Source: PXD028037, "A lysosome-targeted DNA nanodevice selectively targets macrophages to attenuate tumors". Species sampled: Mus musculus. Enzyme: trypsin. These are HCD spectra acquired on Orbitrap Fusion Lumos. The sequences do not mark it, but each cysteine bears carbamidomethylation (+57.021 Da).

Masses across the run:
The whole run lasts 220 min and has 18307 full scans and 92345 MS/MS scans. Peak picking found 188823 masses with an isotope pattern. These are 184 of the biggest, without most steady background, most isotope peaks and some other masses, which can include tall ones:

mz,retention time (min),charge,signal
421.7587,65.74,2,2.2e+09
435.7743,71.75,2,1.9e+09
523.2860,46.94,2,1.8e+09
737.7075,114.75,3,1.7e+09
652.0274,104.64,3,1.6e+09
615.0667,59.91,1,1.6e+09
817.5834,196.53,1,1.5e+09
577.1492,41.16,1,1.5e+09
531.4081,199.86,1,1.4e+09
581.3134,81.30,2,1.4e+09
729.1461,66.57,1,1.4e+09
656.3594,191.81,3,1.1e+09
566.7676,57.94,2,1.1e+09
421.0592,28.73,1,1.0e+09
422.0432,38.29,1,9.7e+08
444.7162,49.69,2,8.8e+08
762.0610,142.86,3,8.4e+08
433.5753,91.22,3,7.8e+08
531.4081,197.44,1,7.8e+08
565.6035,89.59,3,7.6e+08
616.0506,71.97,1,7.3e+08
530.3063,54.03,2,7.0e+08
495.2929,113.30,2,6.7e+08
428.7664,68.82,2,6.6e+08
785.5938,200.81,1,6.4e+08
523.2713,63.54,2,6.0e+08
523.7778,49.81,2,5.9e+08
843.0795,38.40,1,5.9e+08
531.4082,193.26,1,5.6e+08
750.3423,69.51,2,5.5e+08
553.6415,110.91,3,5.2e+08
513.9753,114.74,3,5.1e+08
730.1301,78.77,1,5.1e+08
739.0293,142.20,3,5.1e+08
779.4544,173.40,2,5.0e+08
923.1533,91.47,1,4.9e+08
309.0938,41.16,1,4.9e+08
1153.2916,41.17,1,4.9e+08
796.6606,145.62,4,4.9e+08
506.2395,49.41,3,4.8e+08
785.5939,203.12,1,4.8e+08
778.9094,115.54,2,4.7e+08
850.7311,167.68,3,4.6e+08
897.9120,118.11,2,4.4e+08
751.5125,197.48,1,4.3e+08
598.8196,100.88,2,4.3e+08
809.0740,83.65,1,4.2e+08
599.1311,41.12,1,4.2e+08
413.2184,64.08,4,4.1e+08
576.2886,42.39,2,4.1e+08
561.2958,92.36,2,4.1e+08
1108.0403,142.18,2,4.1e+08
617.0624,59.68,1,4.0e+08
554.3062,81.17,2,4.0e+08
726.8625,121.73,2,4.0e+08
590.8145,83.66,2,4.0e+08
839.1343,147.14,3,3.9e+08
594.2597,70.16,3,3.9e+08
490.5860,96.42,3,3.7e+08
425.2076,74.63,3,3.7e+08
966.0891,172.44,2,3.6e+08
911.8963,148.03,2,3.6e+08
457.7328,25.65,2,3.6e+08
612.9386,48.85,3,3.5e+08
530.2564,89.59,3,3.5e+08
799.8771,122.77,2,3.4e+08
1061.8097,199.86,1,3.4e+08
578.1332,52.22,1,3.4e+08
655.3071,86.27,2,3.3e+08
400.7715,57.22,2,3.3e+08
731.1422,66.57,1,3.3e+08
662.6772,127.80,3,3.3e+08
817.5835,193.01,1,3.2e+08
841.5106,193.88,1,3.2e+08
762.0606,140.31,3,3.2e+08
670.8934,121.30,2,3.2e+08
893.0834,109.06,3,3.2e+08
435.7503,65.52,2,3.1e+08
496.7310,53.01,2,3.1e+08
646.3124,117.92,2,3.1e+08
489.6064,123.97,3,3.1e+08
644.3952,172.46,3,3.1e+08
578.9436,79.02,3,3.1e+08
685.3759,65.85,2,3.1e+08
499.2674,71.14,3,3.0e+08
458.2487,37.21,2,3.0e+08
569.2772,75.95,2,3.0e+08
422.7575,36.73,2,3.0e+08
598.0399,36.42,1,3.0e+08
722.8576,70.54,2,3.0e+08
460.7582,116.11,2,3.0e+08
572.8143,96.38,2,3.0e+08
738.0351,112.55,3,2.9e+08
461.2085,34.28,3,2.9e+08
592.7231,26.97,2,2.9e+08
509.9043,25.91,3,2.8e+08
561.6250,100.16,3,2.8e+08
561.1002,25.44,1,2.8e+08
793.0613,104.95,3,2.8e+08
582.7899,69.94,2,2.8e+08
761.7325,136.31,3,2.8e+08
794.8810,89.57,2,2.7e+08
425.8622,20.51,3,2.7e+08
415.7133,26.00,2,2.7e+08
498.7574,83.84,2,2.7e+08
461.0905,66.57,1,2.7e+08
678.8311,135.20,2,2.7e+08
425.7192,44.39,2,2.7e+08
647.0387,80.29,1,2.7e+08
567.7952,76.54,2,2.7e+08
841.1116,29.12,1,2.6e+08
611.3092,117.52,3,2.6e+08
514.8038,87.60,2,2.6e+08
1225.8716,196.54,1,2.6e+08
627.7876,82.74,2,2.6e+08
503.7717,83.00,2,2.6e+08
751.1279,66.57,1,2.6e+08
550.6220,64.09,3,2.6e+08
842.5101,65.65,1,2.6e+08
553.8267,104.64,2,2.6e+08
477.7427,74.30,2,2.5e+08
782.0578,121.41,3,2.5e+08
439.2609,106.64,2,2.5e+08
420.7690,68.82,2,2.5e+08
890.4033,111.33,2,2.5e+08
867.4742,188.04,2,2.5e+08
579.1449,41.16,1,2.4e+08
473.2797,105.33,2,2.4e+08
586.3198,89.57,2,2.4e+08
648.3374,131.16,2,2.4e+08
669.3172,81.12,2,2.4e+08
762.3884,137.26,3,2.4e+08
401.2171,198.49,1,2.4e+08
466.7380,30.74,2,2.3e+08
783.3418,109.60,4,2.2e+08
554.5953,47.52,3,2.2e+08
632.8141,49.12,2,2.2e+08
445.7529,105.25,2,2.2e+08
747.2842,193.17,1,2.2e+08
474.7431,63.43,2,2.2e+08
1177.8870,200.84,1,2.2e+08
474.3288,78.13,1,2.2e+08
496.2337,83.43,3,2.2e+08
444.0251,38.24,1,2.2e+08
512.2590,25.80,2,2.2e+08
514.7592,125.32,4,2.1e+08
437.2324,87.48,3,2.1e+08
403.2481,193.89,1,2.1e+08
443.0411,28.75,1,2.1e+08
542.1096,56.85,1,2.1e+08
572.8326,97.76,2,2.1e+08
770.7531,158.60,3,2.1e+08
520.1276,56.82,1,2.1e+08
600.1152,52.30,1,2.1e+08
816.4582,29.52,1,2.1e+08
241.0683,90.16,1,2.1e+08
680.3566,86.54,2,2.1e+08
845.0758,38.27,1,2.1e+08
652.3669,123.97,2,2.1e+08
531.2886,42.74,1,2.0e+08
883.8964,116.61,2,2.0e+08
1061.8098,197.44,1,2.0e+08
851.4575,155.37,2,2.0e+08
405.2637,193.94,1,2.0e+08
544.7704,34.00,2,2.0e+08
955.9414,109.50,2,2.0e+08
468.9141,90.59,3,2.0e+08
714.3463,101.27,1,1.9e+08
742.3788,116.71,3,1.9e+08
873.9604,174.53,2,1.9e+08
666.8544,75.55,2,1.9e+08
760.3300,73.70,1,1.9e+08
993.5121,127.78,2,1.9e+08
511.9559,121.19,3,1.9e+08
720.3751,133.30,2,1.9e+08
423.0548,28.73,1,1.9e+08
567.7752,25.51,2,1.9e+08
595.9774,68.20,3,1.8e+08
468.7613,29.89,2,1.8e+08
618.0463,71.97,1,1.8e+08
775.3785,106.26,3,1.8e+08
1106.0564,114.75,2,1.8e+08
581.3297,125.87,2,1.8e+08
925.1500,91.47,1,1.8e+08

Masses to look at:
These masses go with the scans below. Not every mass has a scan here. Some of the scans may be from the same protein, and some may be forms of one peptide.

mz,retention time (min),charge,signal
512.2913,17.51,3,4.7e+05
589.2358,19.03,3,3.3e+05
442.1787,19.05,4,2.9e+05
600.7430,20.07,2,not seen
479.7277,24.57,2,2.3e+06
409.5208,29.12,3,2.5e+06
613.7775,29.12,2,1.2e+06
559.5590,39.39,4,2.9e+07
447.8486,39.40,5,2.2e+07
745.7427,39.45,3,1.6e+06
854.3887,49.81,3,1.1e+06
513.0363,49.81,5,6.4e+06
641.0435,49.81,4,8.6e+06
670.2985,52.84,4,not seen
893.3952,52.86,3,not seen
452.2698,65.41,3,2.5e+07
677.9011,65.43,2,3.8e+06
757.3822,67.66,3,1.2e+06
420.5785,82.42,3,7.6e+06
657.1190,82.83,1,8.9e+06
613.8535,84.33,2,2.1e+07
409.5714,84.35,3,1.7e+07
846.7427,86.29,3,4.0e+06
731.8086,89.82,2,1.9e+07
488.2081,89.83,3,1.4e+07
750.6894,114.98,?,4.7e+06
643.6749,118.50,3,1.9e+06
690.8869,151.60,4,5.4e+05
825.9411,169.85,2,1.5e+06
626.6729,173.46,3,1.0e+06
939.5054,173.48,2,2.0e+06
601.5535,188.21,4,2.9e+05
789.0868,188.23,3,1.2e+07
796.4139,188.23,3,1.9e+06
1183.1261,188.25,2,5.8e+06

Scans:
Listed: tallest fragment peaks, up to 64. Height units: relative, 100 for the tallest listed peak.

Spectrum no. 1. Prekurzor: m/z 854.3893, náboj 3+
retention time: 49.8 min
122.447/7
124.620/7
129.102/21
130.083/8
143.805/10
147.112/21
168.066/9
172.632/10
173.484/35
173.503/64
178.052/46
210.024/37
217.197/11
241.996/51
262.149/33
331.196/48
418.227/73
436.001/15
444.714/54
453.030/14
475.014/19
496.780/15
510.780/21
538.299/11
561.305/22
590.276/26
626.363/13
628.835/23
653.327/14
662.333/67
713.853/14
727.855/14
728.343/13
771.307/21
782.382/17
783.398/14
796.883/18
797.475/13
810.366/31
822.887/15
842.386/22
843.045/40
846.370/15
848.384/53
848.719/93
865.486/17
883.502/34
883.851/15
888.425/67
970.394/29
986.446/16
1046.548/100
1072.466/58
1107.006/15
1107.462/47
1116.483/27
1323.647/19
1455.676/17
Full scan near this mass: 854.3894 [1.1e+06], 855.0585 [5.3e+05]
Possible sequences:
- AVGRLEAVSHTSDMHCGYGDSPSK	0.99
Source protein: Adenylyl cyclase-associated protein 1 (Cap1, P40124)
Explained peaks: 129.102: y1-H2O, 147.112: y1, 331.196: y3, 418.227: y4, 510.780: b10(2+), 561.305: b11(2+), 590.276: y6, 626.363: b6, 653.327: b13-H2O(2+), 662.333: b13(2+), 727.855: b14(2+), 771.307: y14(2+), 810.366: y8, 848.384: p-H2O(3+), 848.719: p-NH3(3+), 865.486: b9-H2O, 883.502: b9, 970.394: y9, 986.446: b18(2+), 1072.466: b20(2+), 1107.462: y10, 1323.647: b13

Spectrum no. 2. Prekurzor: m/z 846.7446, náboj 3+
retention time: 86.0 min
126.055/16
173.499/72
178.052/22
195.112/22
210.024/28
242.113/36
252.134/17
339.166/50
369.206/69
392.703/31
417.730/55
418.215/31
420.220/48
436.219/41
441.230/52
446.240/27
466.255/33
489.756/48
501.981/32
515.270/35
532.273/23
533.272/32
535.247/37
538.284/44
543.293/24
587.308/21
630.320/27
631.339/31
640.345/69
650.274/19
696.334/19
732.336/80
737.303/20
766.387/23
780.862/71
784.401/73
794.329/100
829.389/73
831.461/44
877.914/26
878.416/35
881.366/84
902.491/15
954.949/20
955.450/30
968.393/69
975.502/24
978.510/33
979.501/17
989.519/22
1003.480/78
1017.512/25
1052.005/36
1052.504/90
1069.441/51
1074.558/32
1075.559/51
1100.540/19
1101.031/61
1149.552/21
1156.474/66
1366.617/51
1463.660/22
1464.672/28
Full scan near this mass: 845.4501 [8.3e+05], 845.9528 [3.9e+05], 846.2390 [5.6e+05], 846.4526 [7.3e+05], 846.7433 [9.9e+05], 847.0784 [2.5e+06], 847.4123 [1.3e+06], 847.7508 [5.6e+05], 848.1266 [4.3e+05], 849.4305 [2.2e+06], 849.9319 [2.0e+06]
Possible sequences:
- SGPPPPPPGPPPPPISTSSGSDDSASR	0.99
Source protein: Adenylyl cyclase-associated protein 1 (Cap1, P40124)
Explained peaks: 195.112: internal-PP, 242.113: b3, 252.134: internal-GPP, 339.166: b4, 420.220: y4, 436.219: b5, 446.240: internal-PPPPG, 533.272: b6, 535.247: y5, 543.293: internal-PPPPPG, 630.320: b7, 650.274: y6, 732.336: y15(2+), 737.303: y7, 766.387: b9-H2O, 780.862: y16(2+), 784.401: b9, 794.329: y8, 829.389: y17(2+), 877.914: y18(2+), 878.416: y18(2+) 13C, 881.366: y9, 954.949: y20(2+), 955.450: y20(2+) 13C, 968.393: y10, 978.510: b11, 1003.480: y21(2+), 1052.005: y22(2+), 1069.441: y11, 1075.559: b12, 1100.540: y23(2+), 1156.474: y12, 1366.617: y14, 1463.660: y15, 1464.672: y15 13C

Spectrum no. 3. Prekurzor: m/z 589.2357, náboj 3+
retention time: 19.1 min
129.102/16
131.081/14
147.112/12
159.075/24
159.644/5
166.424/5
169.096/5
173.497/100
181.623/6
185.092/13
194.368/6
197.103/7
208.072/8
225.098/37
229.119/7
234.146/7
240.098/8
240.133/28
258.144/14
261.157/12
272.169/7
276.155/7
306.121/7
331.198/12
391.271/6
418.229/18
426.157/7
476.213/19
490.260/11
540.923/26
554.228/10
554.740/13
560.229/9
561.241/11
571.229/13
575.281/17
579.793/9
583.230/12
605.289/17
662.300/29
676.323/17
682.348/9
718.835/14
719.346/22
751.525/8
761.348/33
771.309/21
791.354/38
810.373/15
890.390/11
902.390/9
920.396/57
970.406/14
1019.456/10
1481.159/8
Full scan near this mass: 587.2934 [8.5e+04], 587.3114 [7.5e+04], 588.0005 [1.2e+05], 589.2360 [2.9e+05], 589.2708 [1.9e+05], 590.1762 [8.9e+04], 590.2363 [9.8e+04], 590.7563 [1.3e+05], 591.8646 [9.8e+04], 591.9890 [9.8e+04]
Compared with scan 1, the neutral mass is about 795.46 Da lighter. Recurring here: scan 1's y1, y3, y4, y8, y9 and y14(2+).
Possible sequences:
- SHTSDMHCGYGDSPSK	0.99
Source protein: Adenylyl cyclase-associated protein 1 (Cap1, P40124)
Explained peaks: 129.102: y1-H2O, 147.112: y1, 197.103: a2, 225.098: b2, 234.146: y2, 331.198: y3, 418.229: y4, 554.228: y10(2+), 583.230: p-H2O(3+), 771.309: y14(2+), 810.373: y8, 970.406: y9

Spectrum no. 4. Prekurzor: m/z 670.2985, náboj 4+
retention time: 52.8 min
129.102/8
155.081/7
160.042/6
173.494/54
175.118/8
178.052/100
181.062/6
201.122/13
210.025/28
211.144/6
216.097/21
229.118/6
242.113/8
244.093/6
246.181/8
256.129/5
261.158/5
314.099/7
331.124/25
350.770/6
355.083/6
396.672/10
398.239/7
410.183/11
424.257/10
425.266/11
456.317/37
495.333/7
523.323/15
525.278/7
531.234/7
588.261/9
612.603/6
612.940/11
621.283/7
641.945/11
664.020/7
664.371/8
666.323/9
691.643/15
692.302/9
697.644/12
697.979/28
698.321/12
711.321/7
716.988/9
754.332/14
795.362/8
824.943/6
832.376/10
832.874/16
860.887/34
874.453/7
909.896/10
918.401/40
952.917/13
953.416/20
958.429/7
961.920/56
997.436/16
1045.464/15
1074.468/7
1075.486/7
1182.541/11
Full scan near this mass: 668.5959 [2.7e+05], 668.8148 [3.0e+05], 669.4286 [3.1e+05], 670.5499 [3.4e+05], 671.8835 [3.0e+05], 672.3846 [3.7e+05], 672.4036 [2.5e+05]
Possible sequences:
- SQDLSGPASN(deam)GGVSHTHSYEAQYER	0.98
Source protein: Ankyrin repeat domain-containing protein 13A (Ankrd13a, Q80UP5)
Explained peaks: 155.081: internal-GP, 175.118: y1, 201.122: internal-LS, 216.097: b2, 229.118: internal-DL, 242.113: internal-SGP, 244.093: internal-QD, 256.129: internal-PAS, 314.099: b3-NH3, 331.124: b3, 531.234: b5, 588.261: b6, 612.603: y16(3+), 612.940: y16(3+) 13C, 666.323: y5, 697.644: y19(3+), 697.979: y19(3+) 13C, 698.321: b15(2+), 754.332: y12(2+), 795.362: y6, 832.376: y14(2+), 832.874: y14(2+) 13C, 860.887: b18(2+), 909.896: y16-NH3(2+), 918.401: y16(2+), 952.917: y17-H2O(2+), 953.416: y17-NH3(2+), 958.429: b10, 961.920: y17(2+), 997.436: y18(2+), 1045.464: y8, 1074.468: y20(2+), 1182.541: y9

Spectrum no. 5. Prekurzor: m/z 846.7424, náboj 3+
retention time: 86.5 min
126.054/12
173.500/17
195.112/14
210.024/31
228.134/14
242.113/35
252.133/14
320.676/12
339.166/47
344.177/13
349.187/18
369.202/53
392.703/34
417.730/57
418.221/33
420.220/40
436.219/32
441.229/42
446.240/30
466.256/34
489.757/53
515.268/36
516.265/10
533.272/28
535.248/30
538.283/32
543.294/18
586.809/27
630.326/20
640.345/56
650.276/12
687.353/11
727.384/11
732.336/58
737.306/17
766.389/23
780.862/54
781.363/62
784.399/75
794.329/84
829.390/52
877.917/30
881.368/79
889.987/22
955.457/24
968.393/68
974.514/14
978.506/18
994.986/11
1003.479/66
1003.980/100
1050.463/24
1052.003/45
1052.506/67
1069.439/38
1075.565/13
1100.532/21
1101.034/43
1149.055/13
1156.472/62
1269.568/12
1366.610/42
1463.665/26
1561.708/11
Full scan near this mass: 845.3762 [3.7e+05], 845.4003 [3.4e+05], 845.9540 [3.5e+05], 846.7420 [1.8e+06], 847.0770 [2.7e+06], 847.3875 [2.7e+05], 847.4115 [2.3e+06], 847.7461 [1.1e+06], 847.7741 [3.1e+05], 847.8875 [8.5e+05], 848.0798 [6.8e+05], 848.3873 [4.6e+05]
Same precursor as scan 2. Shared peaks include scan 2's y15, y15(2+), y16(2+), y17(2+), y18(2+), y21(2+), y22(2+) and y23(2+).
Possible sequences:
- SGPPPPPPGPPPPPISTSSGSDDSASR	0.99
Source protein: Adenylyl cyclase-associated protein 1 (Cap1, P40124)
Explained peaks: 195.112: internal-PP, 242.113: b3, 252.133: internal-GPP, 339.166: b4, 349.187: internal-GPPP, 420.220: y4, 436.219: b5, 446.240: internal-PPPPG, 533.272: b6, 535.248: y5, 543.294: internal-PPPPPG, 630.326: b7, 650.276: y6, 727.384: b8, 732.336: y15(2+), 737.306: y7, 766.389: b9-H2O, 780.862: y16(2+), 781.363: y16(2+) 13C, 784.399: b9, 794.329: y8, 829.390: y17(2+), 877.917: y18(2+), 881.368: y9, 968.393: y10, 978.506: b11, 1003.479: y21(2+), 1003.980: y21(2+) 13C, 1052.003: y22(2+), 1052.506: y22(2+) 13C, 1069.439: y11, 1075.565: b12, 1100.532: y23(2+), 1101.034: y23(2+) 13C, 1149.055: y24(2+), 1156.472: y12, 1269.568: y13, 1366.610: y14, 1463.665: y15

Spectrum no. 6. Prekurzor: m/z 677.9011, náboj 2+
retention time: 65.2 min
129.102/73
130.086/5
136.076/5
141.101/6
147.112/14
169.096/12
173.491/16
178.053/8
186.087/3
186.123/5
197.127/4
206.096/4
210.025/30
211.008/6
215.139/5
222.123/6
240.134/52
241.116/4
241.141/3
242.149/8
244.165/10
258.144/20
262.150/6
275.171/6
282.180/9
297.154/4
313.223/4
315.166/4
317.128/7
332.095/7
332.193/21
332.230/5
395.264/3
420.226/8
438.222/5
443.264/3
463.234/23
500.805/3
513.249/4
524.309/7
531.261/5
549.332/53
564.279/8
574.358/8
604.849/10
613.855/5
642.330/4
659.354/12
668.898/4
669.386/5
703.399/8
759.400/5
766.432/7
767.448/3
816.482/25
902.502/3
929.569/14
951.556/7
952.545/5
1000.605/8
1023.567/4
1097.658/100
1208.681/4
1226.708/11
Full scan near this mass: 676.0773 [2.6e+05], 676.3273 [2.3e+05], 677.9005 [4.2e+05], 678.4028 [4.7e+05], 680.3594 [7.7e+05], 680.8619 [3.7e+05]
Possible sequences:
- KEPALLELEGKK	0.99
Source protein: Adenylyl cyclase-associated protein 1 (Cap1, P40124)
Explained peaks: 129.102: y1-H2O, 130.086: y1-NH3, 141.101: internal-PA-CO, 147.112: y1, 169.096: internal-PA, 186.123: internal-GK, 240.134: b2-H2O, 241.116: b2-NH3, 258.144: b2, 282.180: internal-PAL, 297.154: internal-EGK-H2O, 315.166: internal-EGK, 332.230: y3, 395.264: internal-PALL, 443.264: y4-H2O, 500.805: y9(2+), 524.309: internal-PALLE, 549.332: y10(2+), 574.358: y5, 604.849: b11(2+), 613.855: y11(2+), 668.898: p-H2O(2+), 669.386: p-NH3(2+), 703.399: y6, 816.482: y7, 929.569: y8, 1000.605: y9, 1023.567: b9, 1097.658: y10, 1208.681: b11, 1226.708: y11

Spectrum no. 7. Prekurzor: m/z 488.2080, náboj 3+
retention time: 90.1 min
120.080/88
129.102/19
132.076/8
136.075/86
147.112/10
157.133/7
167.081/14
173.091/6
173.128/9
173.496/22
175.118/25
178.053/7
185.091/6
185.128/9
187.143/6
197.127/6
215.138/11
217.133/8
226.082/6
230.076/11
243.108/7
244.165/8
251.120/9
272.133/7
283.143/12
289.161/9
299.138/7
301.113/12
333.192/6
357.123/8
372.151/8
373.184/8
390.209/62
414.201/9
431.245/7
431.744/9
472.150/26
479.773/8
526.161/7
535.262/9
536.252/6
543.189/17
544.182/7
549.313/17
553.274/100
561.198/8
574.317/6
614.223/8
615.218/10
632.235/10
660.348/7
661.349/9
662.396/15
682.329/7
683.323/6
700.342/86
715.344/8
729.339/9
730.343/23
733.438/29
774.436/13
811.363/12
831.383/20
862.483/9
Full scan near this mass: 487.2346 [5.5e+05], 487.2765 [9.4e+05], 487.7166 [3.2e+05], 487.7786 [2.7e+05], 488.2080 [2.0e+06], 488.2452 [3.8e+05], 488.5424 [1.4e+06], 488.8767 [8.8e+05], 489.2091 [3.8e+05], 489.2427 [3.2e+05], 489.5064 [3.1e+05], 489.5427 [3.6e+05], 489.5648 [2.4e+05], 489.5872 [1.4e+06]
Possible sequences:
- EMNDAAMFYTNR	0.99
Source protein: Adenylyl cyclase-associated protein 1 (Cap1, P40124)
Explained peaks: 120.080: F immonium, 136.075: Y immonium, 175.118: y1, 230.076: internal-ND, 272.133: y2-NH3, 289.161: y2, 301.113: internal-NDA, 357.123: b3-H2O, 372.151: internal-NDAA, 373.184: y3-NH3, 390.209: y3, 472.150: b4-H2O, 535.262: y4-H2O, 536.252: y4-NH3, 543.189: b5-H2O, 553.274: y4, 561.198: b5, 614.223: b6-H2O, 632.235: b6, 682.329: y5-H2O, 700.342: y5, 831.383: y6

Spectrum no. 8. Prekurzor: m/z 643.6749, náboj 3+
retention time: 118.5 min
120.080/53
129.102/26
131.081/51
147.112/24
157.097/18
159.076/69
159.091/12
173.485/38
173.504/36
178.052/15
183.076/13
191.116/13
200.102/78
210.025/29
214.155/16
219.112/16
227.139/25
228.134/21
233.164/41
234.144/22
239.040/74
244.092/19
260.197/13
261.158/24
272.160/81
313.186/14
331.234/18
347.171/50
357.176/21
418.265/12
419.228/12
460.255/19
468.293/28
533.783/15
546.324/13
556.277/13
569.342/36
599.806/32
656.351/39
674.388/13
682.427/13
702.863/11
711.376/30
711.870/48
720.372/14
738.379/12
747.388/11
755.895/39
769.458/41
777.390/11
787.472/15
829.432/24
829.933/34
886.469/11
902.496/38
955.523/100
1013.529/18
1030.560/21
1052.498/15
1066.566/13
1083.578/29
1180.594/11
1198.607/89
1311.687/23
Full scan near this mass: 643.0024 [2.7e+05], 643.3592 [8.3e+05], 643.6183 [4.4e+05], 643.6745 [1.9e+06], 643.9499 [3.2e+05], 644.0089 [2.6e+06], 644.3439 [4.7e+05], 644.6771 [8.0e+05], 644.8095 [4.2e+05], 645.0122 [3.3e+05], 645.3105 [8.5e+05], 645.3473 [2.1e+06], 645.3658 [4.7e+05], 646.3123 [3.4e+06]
Possible sequences:
- SALFAQIN(deam)QGESITHALK	0.99
Source protein: Adenylyl cyclase-associated protein 1 (Cap1, P40124)
Explained peaks: 120.080: F immonium, 129.102: y1-H2O, 131.081: a2, 147.112: y1, 159.076: b2, 191.116: internal-FA-CO, 200.102: internal-AQ, 219.112: internal-FA, 233.164: internal-LF-CO, 244.092: internal-N(deam)Q, 260.197: y2, 261.158: internal-LF, 272.160: b3, 313.186: internal-AQI, 331.234: y3, 347.171: internal-FAQ, 357.176: internal-QIN(deam), 419.228: b4, 460.255: internal-LFAQ, 468.293: y4, 533.783: y10-NH3(2+), 569.342: y5, 599.806: y11(2+), 656.351: y12(2+), 682.427: y6, 711.376: y13-H2O(2+), 711.870: y13-NH3(2+), 720.372: y13(2+), 747.388: y14-NH3(2+), 755.895: y14(2+), 769.458: y7, 829.432: y15(2+), 829.933: y15(2+) 13C, 955.523: y9, 1083.578: y10, 1180.594: y11-H2O, 1198.607: y11, 1311.687: y12

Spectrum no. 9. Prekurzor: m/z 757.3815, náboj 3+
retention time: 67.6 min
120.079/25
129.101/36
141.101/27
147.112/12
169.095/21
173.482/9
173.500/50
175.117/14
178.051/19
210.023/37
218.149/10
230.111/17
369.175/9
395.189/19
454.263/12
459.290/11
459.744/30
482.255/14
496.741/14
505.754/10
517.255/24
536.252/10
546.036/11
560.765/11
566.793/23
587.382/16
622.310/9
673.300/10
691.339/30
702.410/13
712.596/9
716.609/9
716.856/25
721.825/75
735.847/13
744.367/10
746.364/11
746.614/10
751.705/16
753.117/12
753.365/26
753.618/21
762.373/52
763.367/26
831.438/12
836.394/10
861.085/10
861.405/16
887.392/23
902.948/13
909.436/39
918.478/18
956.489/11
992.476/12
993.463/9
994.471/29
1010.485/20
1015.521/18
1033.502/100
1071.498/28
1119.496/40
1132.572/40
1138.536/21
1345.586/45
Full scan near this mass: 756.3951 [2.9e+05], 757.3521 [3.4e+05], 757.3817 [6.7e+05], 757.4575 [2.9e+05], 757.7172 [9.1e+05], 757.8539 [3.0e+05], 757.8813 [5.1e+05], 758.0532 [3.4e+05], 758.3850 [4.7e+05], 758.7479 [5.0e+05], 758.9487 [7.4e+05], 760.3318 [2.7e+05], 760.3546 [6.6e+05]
Possible sequences:
- KTCTTVAFTQVN(deam)SEDKGALAK	0.99
Source protein: Large ribosomal subunit protein eL8 (Rpl7a, P12970)
Explained peaks: 120.079: F immonium, 129.101: y1-H2O, 147.112: y1, 218.149: y2, 230.111: internal-TQ, 459.290: y5, 459.744: y9(2+), 496.741: b9-H2O(2+), 505.754: b9(2+), 517.255: y10(2+), 560.765: b10-H2O(2+), 566.793: y11(2+), 587.382: y6, 622.310: y12-NH3(2+), 691.339: b6, 702.410: y7, 744.367: b7-H2O, 746.364: y14-NH3(2+), 751.705: p-NH3(3+), 762.373: b7, 831.438: y8, 909.436: b8, 918.478: y9, 992.476: b9-H2O, 993.463: b9-NH3, 1010.485: b9, 1033.502: y10, 1071.498: y20(2+), 1132.572: y11, 1138.536: b10

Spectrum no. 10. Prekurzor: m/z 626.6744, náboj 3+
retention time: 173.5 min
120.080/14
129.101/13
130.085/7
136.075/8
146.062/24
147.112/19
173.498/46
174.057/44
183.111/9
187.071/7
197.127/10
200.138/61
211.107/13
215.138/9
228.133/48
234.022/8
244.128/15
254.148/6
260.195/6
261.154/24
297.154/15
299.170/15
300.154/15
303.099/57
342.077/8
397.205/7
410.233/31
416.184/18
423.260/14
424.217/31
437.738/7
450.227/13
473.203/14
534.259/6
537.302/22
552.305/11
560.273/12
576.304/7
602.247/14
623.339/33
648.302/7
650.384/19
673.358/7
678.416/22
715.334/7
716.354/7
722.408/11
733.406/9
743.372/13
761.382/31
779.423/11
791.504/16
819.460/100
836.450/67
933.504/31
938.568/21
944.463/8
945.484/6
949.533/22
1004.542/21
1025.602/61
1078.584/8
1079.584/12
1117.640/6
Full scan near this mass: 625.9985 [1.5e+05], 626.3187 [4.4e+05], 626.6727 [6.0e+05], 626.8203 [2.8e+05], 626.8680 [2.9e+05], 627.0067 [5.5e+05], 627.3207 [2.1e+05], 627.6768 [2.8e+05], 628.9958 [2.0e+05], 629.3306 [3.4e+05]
Possible sequences:
- VQAFDSLLANPVAEYLK	0.99
Source protein: Adenylyl cyclase-associated protein 1 (Cap1, P40124)
Explained peaks: 120.080: F immonium, 129.101: y1-H2O, 130.085: y1-NH3, 136.075: Y immonium, 147.112: y1, 200.138: a2, 211.107: b2-NH3, 228.133: b2, 260.195: y2, 299.170: b3, 300.154: internal-VAE, 397.205: internal-PVAE, 410.233: y7(2+), 423.260: y3, 552.305: y4, 560.273: internal-PVAEY, 623.339: y5, 648.302: b6, 673.358: internal-PVAEYL, 722.408: y6, 743.372: b7-H2O, 761.382: b7, 819.460: y7, 933.504: y8, 1004.542: y9, 1117.640: y10

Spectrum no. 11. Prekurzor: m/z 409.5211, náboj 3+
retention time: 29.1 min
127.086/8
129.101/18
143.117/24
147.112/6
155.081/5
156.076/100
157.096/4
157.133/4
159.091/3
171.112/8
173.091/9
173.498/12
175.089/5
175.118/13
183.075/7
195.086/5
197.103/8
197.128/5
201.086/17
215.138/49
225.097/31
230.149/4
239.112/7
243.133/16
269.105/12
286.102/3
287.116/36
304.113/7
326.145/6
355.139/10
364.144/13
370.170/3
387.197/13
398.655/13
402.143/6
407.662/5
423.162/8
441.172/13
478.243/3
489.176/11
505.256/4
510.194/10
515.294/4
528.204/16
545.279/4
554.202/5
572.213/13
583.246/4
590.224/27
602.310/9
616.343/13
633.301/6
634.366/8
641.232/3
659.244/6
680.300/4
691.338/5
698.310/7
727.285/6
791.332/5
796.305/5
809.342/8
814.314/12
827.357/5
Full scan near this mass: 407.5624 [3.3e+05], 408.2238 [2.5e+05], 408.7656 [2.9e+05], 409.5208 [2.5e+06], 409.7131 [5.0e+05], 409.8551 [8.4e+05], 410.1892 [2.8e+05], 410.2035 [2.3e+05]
Possible sequences:
- LEAVSHTSDMH	0.99
Source protein: Adenylyl cyclase-associated protein 1 (Cap1, P40124)
Explained peaks: 143.117: internal-AV-CO, 156.076: y1, 171.112: internal-AV, 173.091: internal-EA-CO, 183.075: internal-EA-H2O, 197.103: internal-SH-CO, 201.086: internal-EA, 215.138: a2, 225.097: internal-SH, 239.112: internal-HT, 243.133: b2, 269.105: y2-H2O, 286.102: internal-TSD-H2O, 287.116: y2, 304.113: internal-TSD, 326.145: internal-SHT, 355.139: y6-H2O(2+), 364.144: y6(2+), 398.655: y7-H2O(2+), 402.143: y3, 407.662: y7(2+), 441.172: internal-HTSD, 489.176: y4, 572.213: y5-H2O, 590.224: y5, 727.285: y6, 796.305: y7-H2O, 814.314: y7

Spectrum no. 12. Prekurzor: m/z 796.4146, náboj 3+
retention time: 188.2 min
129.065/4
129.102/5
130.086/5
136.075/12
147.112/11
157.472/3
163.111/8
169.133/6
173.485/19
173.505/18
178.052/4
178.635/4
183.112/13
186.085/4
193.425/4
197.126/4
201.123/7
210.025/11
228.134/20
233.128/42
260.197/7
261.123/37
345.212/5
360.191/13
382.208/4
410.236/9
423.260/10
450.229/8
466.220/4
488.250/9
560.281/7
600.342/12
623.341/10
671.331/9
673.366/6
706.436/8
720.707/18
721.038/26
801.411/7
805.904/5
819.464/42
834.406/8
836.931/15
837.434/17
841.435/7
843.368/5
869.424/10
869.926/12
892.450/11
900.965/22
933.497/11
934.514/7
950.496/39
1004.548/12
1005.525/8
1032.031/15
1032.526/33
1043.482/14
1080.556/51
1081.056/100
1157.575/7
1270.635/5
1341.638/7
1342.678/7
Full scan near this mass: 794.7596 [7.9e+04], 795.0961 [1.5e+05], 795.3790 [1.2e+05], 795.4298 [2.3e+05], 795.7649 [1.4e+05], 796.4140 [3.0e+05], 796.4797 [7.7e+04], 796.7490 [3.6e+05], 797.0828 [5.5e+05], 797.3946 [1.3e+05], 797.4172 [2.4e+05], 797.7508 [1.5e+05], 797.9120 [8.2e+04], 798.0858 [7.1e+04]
Compared with scan 10, this peptide measures about 509.22 Da heavier. Shared peaks include scan 10's y1, y2, y3, y5, y7, y7(2+) and y9.
Possible sequences:
- GAVPYVQAFDSLLANPVAEYLK + a sodium ion in place of a proton (+21.982 Da) (site open)	0.90
Source protein: Adenylyl cyclase-associated protein 1 (Cap1, P40124)
Explained peaks: 129.065: b2, 129.102: y1-H2O, 130.086: y1-NH3, 136.075: Y immonium, 147.112: y1, 228.134: b3, 260.197: y2, 360.191: internal-VPY, 382.208: internal-ANPV, 410.236: y7(2+), 423.260: y3, 488.250: b5, 623.341: y5, 720.707: y19(3+), 721.038: y19(3+) 13C, 801.411: y14(2+), 819.464: y7, 836.931: y15(2+), 837.434: y15(2+) 13C, 892.450: y16-NH3(2+), 900.965: y16(2+), 933.497: b9, 950.496: y17(2+), 1004.548: y9, 1032.031: y18(2+), 1032.526: y18(2+) 13C, 1080.556: y19(2+), 1081.056: y19(2+) 13C

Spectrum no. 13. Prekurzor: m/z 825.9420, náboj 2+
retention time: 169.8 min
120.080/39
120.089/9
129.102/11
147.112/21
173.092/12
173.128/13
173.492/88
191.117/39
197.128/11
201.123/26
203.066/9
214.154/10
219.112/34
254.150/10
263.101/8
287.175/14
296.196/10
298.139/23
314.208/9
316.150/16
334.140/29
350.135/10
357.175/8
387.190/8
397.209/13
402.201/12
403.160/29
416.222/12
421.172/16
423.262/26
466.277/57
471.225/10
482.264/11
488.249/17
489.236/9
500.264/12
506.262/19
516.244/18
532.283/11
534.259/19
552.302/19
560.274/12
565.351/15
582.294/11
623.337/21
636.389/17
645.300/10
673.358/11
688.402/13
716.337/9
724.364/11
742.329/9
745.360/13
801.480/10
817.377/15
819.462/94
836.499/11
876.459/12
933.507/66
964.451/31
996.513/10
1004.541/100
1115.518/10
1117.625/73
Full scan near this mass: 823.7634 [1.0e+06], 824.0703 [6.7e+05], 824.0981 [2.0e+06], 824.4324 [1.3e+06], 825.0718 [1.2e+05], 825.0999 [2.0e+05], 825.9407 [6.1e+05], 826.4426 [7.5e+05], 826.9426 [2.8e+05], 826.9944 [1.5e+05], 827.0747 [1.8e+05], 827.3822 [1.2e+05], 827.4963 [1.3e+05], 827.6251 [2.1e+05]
Compared with scan 10, this peptide measures about 227.13 Da lighter. The peaks in common include scan 10's y1, y3, y4, y5, y7, y8, y9 and y10. Moved by the same mass: scan 10's b6 to 421.172 (b4 here), b7 to 534.259 (b5 here).
Possible sequences:
- AFDSLLANPVAEYLK	0.99
Source protein: Adenylyl cyclase-associated protein 1 (Cap1, P40124)
Explained peaks: 120.080: F immonium, 129.102: y1-H2O, 147.112: y1, 173.128: internal-SL-CO, 191.117: a2, 197.128: internal-PV, 201.123: internal-SL, 203.066: internal-DS, 219.112: b2, 263.101: internal-FD, 296.196: internal-SLL-H2O, 298.139: internal-DSL-H2O, 314.208: internal-SLL, 316.150: internal-DSL, 334.140: b3, 350.135: internal-FDS, 397.209: internal-PVAE, 403.160: b4-H2O, 421.172: b4, 423.262: y3, 506.262: a5, 516.244: b5-H2O, 534.259: b5, 552.302: y4, 560.274: internal-PVAEY, 623.337: y5, 673.358: internal-PVAEYL, 819.462: y7, 933.507: y8, 1004.541: y9, 1117.625: y10

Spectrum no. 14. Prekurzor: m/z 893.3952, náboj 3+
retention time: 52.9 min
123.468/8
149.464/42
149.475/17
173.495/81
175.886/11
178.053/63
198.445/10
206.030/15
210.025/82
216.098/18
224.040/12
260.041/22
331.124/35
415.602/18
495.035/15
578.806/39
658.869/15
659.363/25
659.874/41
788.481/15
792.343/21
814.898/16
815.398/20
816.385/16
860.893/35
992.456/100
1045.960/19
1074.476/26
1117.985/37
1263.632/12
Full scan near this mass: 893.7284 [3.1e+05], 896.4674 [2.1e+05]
Same neutral mass as scan 4, in a different charge state and at about the same time. Recurring here: scan 4's b2, b3 and y20(2+).
Possible sequences:
- SQDLSGPASN(deam)GGVSHTHSYEAQYER	0.80
Source protein: Ankyrin repeat domain-containing protein 13A (Ankrd13a, Q80UP5), if the peptide is right
Explained peaks: 216.098: b2, 331.124: b3, 1045.960: y19(2+), 1074.476: y20(2+), 1117.985: y21(2+)

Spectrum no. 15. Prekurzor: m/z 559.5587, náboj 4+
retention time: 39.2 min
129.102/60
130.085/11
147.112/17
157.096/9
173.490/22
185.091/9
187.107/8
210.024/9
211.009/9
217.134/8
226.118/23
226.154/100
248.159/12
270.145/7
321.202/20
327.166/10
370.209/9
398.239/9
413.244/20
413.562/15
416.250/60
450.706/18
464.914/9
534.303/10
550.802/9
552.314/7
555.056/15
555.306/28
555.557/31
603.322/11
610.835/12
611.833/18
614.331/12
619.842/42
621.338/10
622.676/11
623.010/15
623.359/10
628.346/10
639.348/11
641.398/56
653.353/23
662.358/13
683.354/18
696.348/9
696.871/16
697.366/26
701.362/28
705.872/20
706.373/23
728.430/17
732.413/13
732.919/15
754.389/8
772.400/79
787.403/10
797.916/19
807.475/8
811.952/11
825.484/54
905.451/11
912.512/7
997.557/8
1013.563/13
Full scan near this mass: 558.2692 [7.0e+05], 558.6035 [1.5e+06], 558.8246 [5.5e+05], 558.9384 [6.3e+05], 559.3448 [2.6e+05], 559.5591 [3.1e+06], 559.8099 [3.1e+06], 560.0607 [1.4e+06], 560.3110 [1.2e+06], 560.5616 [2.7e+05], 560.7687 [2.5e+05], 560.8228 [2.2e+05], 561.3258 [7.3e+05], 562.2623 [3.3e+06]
Possible sequences:
- SGPKPFSAPKPQTSPSPKPATK	0.99
Source protein: Adenylyl cyclase-associated protein 1 (Cap1, P40124)
Explained peaks: 129.102: y1-H2O, 130.085: y1-NH3, 147.112: y1, 157.096: internal-SP-CO, 185.091: internal-SP, 226.118: internal-PQ, 226.154: internal-PK, 248.159: y2, 270.145: internal-PAT, 321.202: y6(2+), 327.166: internal-PQT, 370.209: b4, 398.239: y4-H2O, 413.244: y8(2+), 413.562: y12(3+), 416.250: y4, 552.314: internal-PKPQT, 555.056: p-H2O(4+), 555.306: p-NH3(4+), 555.557: p-NH3(4+) 13C, 603.322: b12-NH3(2+), 610.835: y12-H2O(2+), 611.833: b12(2+), 614.331: b6, 619.842: y12(2+), 622.676: y18(3+), 623.010: y18(3+) 13C, 628.346: internal-PKPFSA, 639.348: internal-PKPQTS, 641.398: y6, 653.353: b13-H2O(2+), 662.358: b13(2+), 683.354: b7-H2O, 696.871: b14-H2O(2+), 697.366: b14-NH3(2+), 701.362: b7, 705.872: b14(2+), 706.373: b14(2+) 13C, 728.430: y7, 732.413: y14(2+), 732.919: y14(2+) 13C, 772.400: b8, 797.916: b16(2+), 807.475: y8-H2O, 825.484: y8, 912.512: y9, 1013.563: y10

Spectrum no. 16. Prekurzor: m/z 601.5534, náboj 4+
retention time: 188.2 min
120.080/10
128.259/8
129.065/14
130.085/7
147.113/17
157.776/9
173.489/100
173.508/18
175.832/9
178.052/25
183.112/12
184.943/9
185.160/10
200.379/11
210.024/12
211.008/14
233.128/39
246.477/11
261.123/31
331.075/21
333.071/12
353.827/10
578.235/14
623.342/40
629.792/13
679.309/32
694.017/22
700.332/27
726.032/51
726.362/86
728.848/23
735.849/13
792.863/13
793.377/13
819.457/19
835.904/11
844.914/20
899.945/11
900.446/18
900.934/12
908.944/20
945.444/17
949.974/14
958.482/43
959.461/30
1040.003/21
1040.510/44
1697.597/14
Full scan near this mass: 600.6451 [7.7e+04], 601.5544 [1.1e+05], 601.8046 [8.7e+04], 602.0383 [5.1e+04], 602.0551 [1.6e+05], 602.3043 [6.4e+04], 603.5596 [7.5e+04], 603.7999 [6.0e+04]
Possible sequences:
- GAVPYVQAFDSLLANPVAEYLK and a calcium ion in place of two protons (+37.947 Da), position not fixed by the fragments	0.40
Source protein: Adenylyl cyclase-associated protein 1 (Cap1, P40124), if the peptide is right
Explained peaks: 120.080: F immonium, 129.065: b2, 130.085: y1-NH3, 147.113: y1, 623.342: y5, 735.849: y13(2+), 819.457: y7, 835.904: y15-H2O(2+), 844.914: y15(2+), 899.945: y16-H2O(2+), 900.446: y16-NH3(2+), 908.944: y16(2+), 949.974: y17-NH3(2+), 958.482: y17(2+), 1040.003: y18(2+), 1040.510: y18(2+) 13C

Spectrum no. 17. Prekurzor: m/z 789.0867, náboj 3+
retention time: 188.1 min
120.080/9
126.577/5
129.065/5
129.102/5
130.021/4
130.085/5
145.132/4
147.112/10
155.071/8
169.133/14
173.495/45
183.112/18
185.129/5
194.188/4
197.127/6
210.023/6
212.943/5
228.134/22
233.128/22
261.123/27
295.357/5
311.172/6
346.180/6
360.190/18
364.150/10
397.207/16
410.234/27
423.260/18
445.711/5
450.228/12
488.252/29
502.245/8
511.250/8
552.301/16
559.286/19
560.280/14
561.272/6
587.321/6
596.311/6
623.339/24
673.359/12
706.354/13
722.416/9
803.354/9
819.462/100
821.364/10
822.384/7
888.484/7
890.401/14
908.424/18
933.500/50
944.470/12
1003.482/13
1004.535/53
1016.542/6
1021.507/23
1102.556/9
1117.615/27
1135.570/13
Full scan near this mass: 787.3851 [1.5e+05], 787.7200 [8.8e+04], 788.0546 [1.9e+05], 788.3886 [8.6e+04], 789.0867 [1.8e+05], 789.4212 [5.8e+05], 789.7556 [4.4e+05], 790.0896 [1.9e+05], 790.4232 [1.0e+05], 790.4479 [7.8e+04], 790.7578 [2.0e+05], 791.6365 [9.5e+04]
Compared with scan 12, the neutral mass is about 21.98 Da lighter. The peaks in common include scan 12's b5, b9, y1, y3, y5, y7, y7(2+) and y9.
Possible sequences:
- GAVPYVQAFDSLLANPVAEYLK	0.99
Source protein: Adenylyl cyclase-associated protein 1 (Cap1, P40124)
Explained peaks: 120.080: F immonium, 129.065: b2, 129.102: y1-H2O, 130.085: y1-NH3, 147.112: y1, 169.133: internal-VP-CO, 185.129: internal-LA, 197.127: internal-VP, 228.134: b3, 233.128: internal-PY-CO, 261.123: internal-PY, 311.172: internal-NPV, 360.190: internal-VPY, 364.150: internal-AEY, 397.207: internal-PVAE, 410.234: y7(2+), 423.260: y3, 488.252: b5, 552.301: y4, 559.286: internal-PYVQA, 587.321: b6, 623.339: y5, 673.359: internal-PVAEYL, 706.354: internal-PYVQAF, 722.416: y6, 819.462: y7, 933.500: b9, 1004.535: y9, 1117.615: y10

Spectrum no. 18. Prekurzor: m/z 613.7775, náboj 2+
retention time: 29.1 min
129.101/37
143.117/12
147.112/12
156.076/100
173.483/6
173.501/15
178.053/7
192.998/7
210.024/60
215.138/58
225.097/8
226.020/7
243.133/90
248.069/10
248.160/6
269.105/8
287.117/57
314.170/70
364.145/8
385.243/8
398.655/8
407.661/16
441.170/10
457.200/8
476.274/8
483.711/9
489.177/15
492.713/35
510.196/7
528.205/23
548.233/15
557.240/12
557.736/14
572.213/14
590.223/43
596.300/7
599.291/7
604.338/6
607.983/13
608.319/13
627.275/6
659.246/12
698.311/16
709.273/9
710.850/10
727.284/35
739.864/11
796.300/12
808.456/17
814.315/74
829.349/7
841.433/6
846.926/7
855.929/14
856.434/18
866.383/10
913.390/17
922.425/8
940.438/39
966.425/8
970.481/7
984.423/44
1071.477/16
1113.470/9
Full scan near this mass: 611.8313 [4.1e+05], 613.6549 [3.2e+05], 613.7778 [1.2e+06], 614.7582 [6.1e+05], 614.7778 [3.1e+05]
The same neutral mass as scan 11, in a different charge state and at about the same time. Recurring here: that scan's y1, y2, y4, y5, y6, y6(2+), y7 and y7(2+).
Possible sequences:
- LEAVSHTSDMH	0.99
Source protein: Adenylyl cyclase-associated protein 1 (Cap1, P40124)
Explained peaks: 156.076: y1, 215.138: a2, 225.097: internal-SH, 243.133: b2, 269.105: y2-H2O, 287.117: y2, 314.170: b3, 364.145: y6(2+), 398.655: y7-H2O(2+), 407.661: y7(2+), 441.170: internal-HTSD, 457.200: y8(2+), 483.711: y9-H2O(2+), 489.177: y4, 492.713: y9(2+), 548.233: y10-H2O(2+), 557.240: y10(2+), 557.736: y10(2+) 13C, 572.213: y5-H2O, 590.223: y5, 709.273: y6-H2O, 727.284: y6, 796.300: y7-H2O, 814.315: y7, 913.390: y8, 922.425: b9-H2O, 940.438: b9, 984.423: y9, 1071.477: b10, 1113.470: y10

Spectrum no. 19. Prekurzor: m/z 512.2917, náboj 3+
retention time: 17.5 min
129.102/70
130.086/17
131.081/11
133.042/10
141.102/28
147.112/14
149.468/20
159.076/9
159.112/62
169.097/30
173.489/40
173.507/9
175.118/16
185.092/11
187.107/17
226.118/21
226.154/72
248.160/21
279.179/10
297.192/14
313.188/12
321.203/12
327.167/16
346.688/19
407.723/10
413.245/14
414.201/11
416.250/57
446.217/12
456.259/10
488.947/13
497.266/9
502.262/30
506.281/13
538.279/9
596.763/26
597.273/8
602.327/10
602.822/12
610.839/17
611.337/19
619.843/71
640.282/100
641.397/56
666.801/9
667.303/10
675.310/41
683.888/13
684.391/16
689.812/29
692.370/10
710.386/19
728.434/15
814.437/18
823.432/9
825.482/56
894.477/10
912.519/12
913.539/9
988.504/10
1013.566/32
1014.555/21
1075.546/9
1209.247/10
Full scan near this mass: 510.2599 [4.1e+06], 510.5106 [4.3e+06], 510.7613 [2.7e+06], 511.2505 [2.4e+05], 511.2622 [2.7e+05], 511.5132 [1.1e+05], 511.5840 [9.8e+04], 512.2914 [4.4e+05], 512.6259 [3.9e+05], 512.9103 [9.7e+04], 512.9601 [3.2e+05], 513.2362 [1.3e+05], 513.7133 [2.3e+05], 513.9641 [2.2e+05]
Relative to scan 15, this peptide measures about 700.35 Da lighter. The peaks in common include that scan's y6, y6(2+), y7, y8, y8(2+), y9, y10 and y12(2+).
Possible sequences:
- APKPQTSPSPKPATK	0.99
Source protein: Adenylyl cyclase-associated protein 1 (Cap1, P40124)
Explained peaks: 129.102: y1-H2O, 130.086: y1-NH3, 141.102: a2, 147.112: y1, 169.097: b2, 185.092: internal-SP, 226.118: internal-PQ, 226.154: internal-PK, 248.160: y2, 279.179: b3-H2O, 297.192: b3, 313.188: internal-SPK, 321.203: y6(2+), 327.167: internal-PQT, 346.688: b7-H2O(2+), 413.245: y8(2+), 414.201: internal-PQTS, 416.250: y4, 456.259: y13(3+), 506.281: p-H2O(3+), 610.839: y12-H2O(2+), 611.337: y12-NH3(2+), 619.843: y12(2+), 641.397: y6, 683.888: y13(2+), 684.391: y13(2+) 13C, 692.370: b7-H2O, 710.386: b7, 728.434: y7, 825.482: y8, 894.477: b9, 912.519: y9, 1013.566: y10

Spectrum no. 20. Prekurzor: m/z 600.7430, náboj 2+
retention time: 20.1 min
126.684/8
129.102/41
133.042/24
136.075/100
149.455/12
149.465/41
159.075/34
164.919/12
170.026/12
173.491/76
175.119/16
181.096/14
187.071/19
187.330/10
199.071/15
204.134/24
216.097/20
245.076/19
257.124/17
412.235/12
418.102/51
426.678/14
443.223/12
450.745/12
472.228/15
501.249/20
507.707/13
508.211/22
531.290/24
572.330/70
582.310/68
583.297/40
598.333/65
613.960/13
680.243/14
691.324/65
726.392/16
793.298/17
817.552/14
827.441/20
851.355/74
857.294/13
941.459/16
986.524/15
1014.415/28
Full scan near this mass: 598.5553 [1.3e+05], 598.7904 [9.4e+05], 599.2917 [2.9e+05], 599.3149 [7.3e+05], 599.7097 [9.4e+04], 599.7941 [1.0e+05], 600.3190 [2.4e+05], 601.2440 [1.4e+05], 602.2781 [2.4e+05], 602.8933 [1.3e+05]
Possible sequences:
- DAYCCAQQGK	0.99
Source protein: DNA polymerase epsilon subunit 4 (Pole4, Q9CQ36)
Explained peaks: 129.102: y1-H2O, 133.042: C(cam) immonium, 136.075: Y immonium, 159.075: a2, 187.071: b2, 204.134: y2, 443.223: y4-NH3, 507.707: y8(2+), 531.290: y5, 691.324: y6, 851.355: y7, 1014.415: y8

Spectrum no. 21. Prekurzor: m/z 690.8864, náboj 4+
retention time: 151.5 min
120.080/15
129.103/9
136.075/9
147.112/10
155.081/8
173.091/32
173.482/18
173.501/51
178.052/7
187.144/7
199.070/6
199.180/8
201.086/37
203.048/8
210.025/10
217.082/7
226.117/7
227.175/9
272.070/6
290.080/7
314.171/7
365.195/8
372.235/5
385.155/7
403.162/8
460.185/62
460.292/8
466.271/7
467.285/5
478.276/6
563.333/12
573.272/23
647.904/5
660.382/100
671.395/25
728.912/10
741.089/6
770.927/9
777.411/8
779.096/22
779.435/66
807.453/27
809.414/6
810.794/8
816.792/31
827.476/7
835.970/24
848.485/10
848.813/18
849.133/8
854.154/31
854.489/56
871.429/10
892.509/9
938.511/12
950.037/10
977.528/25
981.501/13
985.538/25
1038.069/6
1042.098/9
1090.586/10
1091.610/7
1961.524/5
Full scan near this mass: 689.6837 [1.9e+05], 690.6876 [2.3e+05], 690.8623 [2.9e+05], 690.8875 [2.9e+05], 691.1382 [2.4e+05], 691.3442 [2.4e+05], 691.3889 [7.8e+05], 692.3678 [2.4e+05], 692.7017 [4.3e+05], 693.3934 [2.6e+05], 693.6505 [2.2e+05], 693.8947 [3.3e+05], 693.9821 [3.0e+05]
Possible sequences:
- AEIINHLADLLTDQREEILLANKK	0.99
Source protein: Delta-1-pyrroline-5-carboxylate synthase (Aldh18a1, Q9Z110)
Explained peaks: 129.103: y1-H2O, 147.112: y1, 173.091: a2, 201.086: b2, 314.171: b3, 365.195: internal-INH, 460.292: y4, 478.276: internal-IINH, 671.395: y11(2+), 728.912: y12(2+), 770.927: y13-NH3(2+), 779.435: y13(2+), 827.476: y14-NH3(2+), 835.970: y14(2+), 854.154: y22(3+), 854.489: y22(3+) 13C, 892.509: y15(2+), 950.037: y16(2+), 981.501: b17(2+), 985.538: y17(2+), 1042.098: y18(2+), 1090.586: b10

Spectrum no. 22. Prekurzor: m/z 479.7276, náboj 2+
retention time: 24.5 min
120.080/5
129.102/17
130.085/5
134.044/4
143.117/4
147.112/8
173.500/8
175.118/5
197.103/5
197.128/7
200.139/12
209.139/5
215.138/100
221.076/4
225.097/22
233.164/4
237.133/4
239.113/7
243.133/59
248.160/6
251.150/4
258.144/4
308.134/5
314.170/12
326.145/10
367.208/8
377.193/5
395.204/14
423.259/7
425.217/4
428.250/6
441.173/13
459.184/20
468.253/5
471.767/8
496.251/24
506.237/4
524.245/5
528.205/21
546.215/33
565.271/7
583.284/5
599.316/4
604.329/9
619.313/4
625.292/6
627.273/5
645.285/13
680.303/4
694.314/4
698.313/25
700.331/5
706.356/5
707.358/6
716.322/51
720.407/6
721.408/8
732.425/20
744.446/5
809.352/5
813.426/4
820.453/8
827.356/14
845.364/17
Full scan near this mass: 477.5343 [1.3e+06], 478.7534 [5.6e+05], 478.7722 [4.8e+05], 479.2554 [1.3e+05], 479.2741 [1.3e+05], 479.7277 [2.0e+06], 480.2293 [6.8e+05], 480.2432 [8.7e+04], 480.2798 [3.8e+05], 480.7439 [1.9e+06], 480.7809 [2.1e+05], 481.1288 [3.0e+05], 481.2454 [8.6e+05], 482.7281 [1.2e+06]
Compared with scan 18, the neutral mass is about 268.10 Da lighter. The peaks in common include scan 18's b2 and b3. Shifted by that mass: that scan's y4 to 221.076 (y2 here), y6 to 459.184 (y4 here), y7 to 546.215 (y5 here), y8 to 645.285 (y6 here), y9 to 716.322 (y7 here).
Possible sequences:
- LEAVSHTSD	0.99
Source protein: Adenylyl cyclase-associated protein 1 (Cap1, P40124)
Explained peaks: 134.044: y1, 197.103: internal-SH-CO, 215.138: a2, 221.076: y2, 225.097: internal-SH, 239.113: internal-HT, 243.133: b2, 258.144: internal-AVS, 308.134: internal-SHT-H2O, 314.170: b3, 326.145: internal-SHT, 395.204: internal-AVSH, 425.217: internal-VSHT, 441.173: y4-H2O, 459.184: y4, 528.205: y5-H2O, 546.215: y5, 619.313: b6-H2O, 627.273: y6-H2O, 645.285: y6, 698.313: y7-H2O, 716.322: y7, 827.356: y8-H2O, 845.364: y8

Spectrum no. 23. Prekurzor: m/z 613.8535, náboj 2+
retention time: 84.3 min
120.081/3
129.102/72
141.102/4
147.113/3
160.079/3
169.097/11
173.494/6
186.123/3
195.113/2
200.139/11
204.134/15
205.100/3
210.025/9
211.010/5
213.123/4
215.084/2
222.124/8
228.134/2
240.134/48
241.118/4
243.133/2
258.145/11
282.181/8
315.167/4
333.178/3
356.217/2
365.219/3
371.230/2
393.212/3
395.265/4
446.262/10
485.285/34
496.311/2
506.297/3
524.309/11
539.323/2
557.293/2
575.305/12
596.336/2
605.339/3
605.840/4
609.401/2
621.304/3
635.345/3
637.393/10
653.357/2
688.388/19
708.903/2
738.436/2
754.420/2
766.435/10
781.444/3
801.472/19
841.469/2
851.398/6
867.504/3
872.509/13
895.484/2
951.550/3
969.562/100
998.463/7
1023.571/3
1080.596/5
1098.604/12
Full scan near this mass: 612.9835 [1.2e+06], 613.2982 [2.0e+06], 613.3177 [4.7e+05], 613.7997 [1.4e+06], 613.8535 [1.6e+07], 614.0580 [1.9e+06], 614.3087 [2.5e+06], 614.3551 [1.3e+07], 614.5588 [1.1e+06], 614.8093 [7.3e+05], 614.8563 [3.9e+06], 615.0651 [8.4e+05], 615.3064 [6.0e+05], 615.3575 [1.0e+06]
Compared with scan 6, the neutral mass is about 128.10 Da lighter. Shared peaks include that scan's b2, b9 and y1. Shifted by that mass: that scan's b11 to 1080.596 (b10 here), y3 to 204.134 (y2 here), y5 to 446.262 (y4 here), y6 to 575.305 (y5 here), y7 to 688.388 (y6 here).
Possible sequences:
- KEPALLELEGK	0.99
Source protein: Adenylyl cyclase-associated protein 1 (Cap1, P40124)
Explained peaks: 129.102: y1-H2O, 141.102: internal-PA-CO, 147.113: y1, 169.097: internal-PA, 186.123: y2-H2O, 204.134: y2, 240.134: b2-H2O, 241.118: b2-NH3, 243.133: internal-LE, 258.145: b2, 282.181: internal-PAL, 315.167: y3-H2O, 333.178: y3, 356.217: internal-LLE, 395.265: internal-PALL, 446.262: y4, 485.285: y9(2+), 524.309: internal-PALLE, 539.323: b5, 557.293: y5-H2O, 575.305: y5, 605.339: p-NH3(2+), 637.393: internal-PALLEL, 688.388: y6, 781.444: b7, 801.472: y7, 872.509: y8, 951.550: y9-H2O, 969.562: y9, 1023.571: b9, 1080.596: b10, 1098.604: y10

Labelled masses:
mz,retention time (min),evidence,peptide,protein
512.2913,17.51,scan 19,APKPQTSPSPKPATK,Cap1
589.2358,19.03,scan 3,SHTSDMHCGYGDSPSK,Cap1
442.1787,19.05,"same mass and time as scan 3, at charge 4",SHTSDMHCGYGDSPSK,Cap1
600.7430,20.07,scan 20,DAYCCAQQGK,Pole4
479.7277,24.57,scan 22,LEAVSHTSD,Cap1
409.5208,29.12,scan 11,LEAVSHTSDMH,Cap1
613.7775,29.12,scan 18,LEAVSHTSDMH,Cap1
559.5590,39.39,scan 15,SGPKPFSAPKPQTSPSPKPATK,Cap1
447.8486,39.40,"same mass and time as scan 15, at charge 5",SGPKPFSAPKPQTSPSPKPATK,Cap1
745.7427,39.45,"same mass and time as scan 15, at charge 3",SGPKPFSAPKPQTSPSPKPATK,Cap1
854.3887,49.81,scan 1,AVGRLEAVSHTSDMHCGYGDSPSK,Cap1
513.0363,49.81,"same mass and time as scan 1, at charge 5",AVGRLEAVSHTSDMHCGYGDSPSK,Cap1
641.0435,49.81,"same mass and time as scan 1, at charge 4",AVGRLEAVSHTSDMHCGYGDSPSK,Cap1
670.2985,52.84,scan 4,SQDLSGPASN(deam)GGVSHTHSYEAQYER,Ankrd13a
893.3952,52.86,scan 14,SQDLSGPASN(deam)GGVSHTHSYEAQYER (uncertain),"Ankrd13a, if the peptide is right"
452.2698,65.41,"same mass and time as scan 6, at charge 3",KEPALLELEGKK,Cap1
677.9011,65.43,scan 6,KEPALLELEGKK,Cap1
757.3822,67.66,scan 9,KTCTTVAFTQVN(deam)SEDKGALAK,Rpl7a
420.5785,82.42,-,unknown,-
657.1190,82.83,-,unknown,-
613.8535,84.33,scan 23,KEPALLELEGK,Cap1
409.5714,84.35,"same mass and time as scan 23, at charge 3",KEPALLELEGK,Cap1
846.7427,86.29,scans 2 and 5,SGPPPPPPGPPPPPISTSSGSDDSASR,Cap1
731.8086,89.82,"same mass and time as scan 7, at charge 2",EMNDAAMFYTNR,Cap1
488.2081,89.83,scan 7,EMNDAAMFYTNR,Cap1
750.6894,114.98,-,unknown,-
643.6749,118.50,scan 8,SALFAQIN(deam)QGESITHALK,Cap1
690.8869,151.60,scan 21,AEIINHLADLLTDQREEILLANKK,Aldh18a1
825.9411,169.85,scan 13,AFDSLLANPVAEYLK,Cap1
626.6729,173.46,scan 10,VQAFDSLLANPVAEYLK,Cap1
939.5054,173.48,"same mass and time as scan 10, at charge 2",VQAFDSLLANPVAEYLK,Cap1
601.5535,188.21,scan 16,GAVPYVQAFDSLLANPVAEYLK with a calcium ion in place of two protons (+37.947 Da) (unlocalised) (only a guess),"Cap1, if the peptide is right"
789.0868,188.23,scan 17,GAVPYVQAFDSLLANPVAEYLK,Cap1
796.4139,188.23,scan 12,GAVPYVQAFDSLLANPVAEYLK + a sodium ion in place of a proton (+21.982 Da) (site open),Cap1
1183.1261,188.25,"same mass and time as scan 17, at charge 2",GAVPYVQAFDSLLANPVAEYLK,Cap1

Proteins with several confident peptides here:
- Scans 1, 2, 3, 5, 6, 7, 8, 10, 11, 12, 13, 15, 17, 18, 19, 22 and 23: 14 peptides of Adenylyl cyclase-associated protein 1 (Cap1, P40124). These scans cover residues 14-59, 155-166, 227-271 and 294-327 of its 474 residues. Scan 16 may belong here too.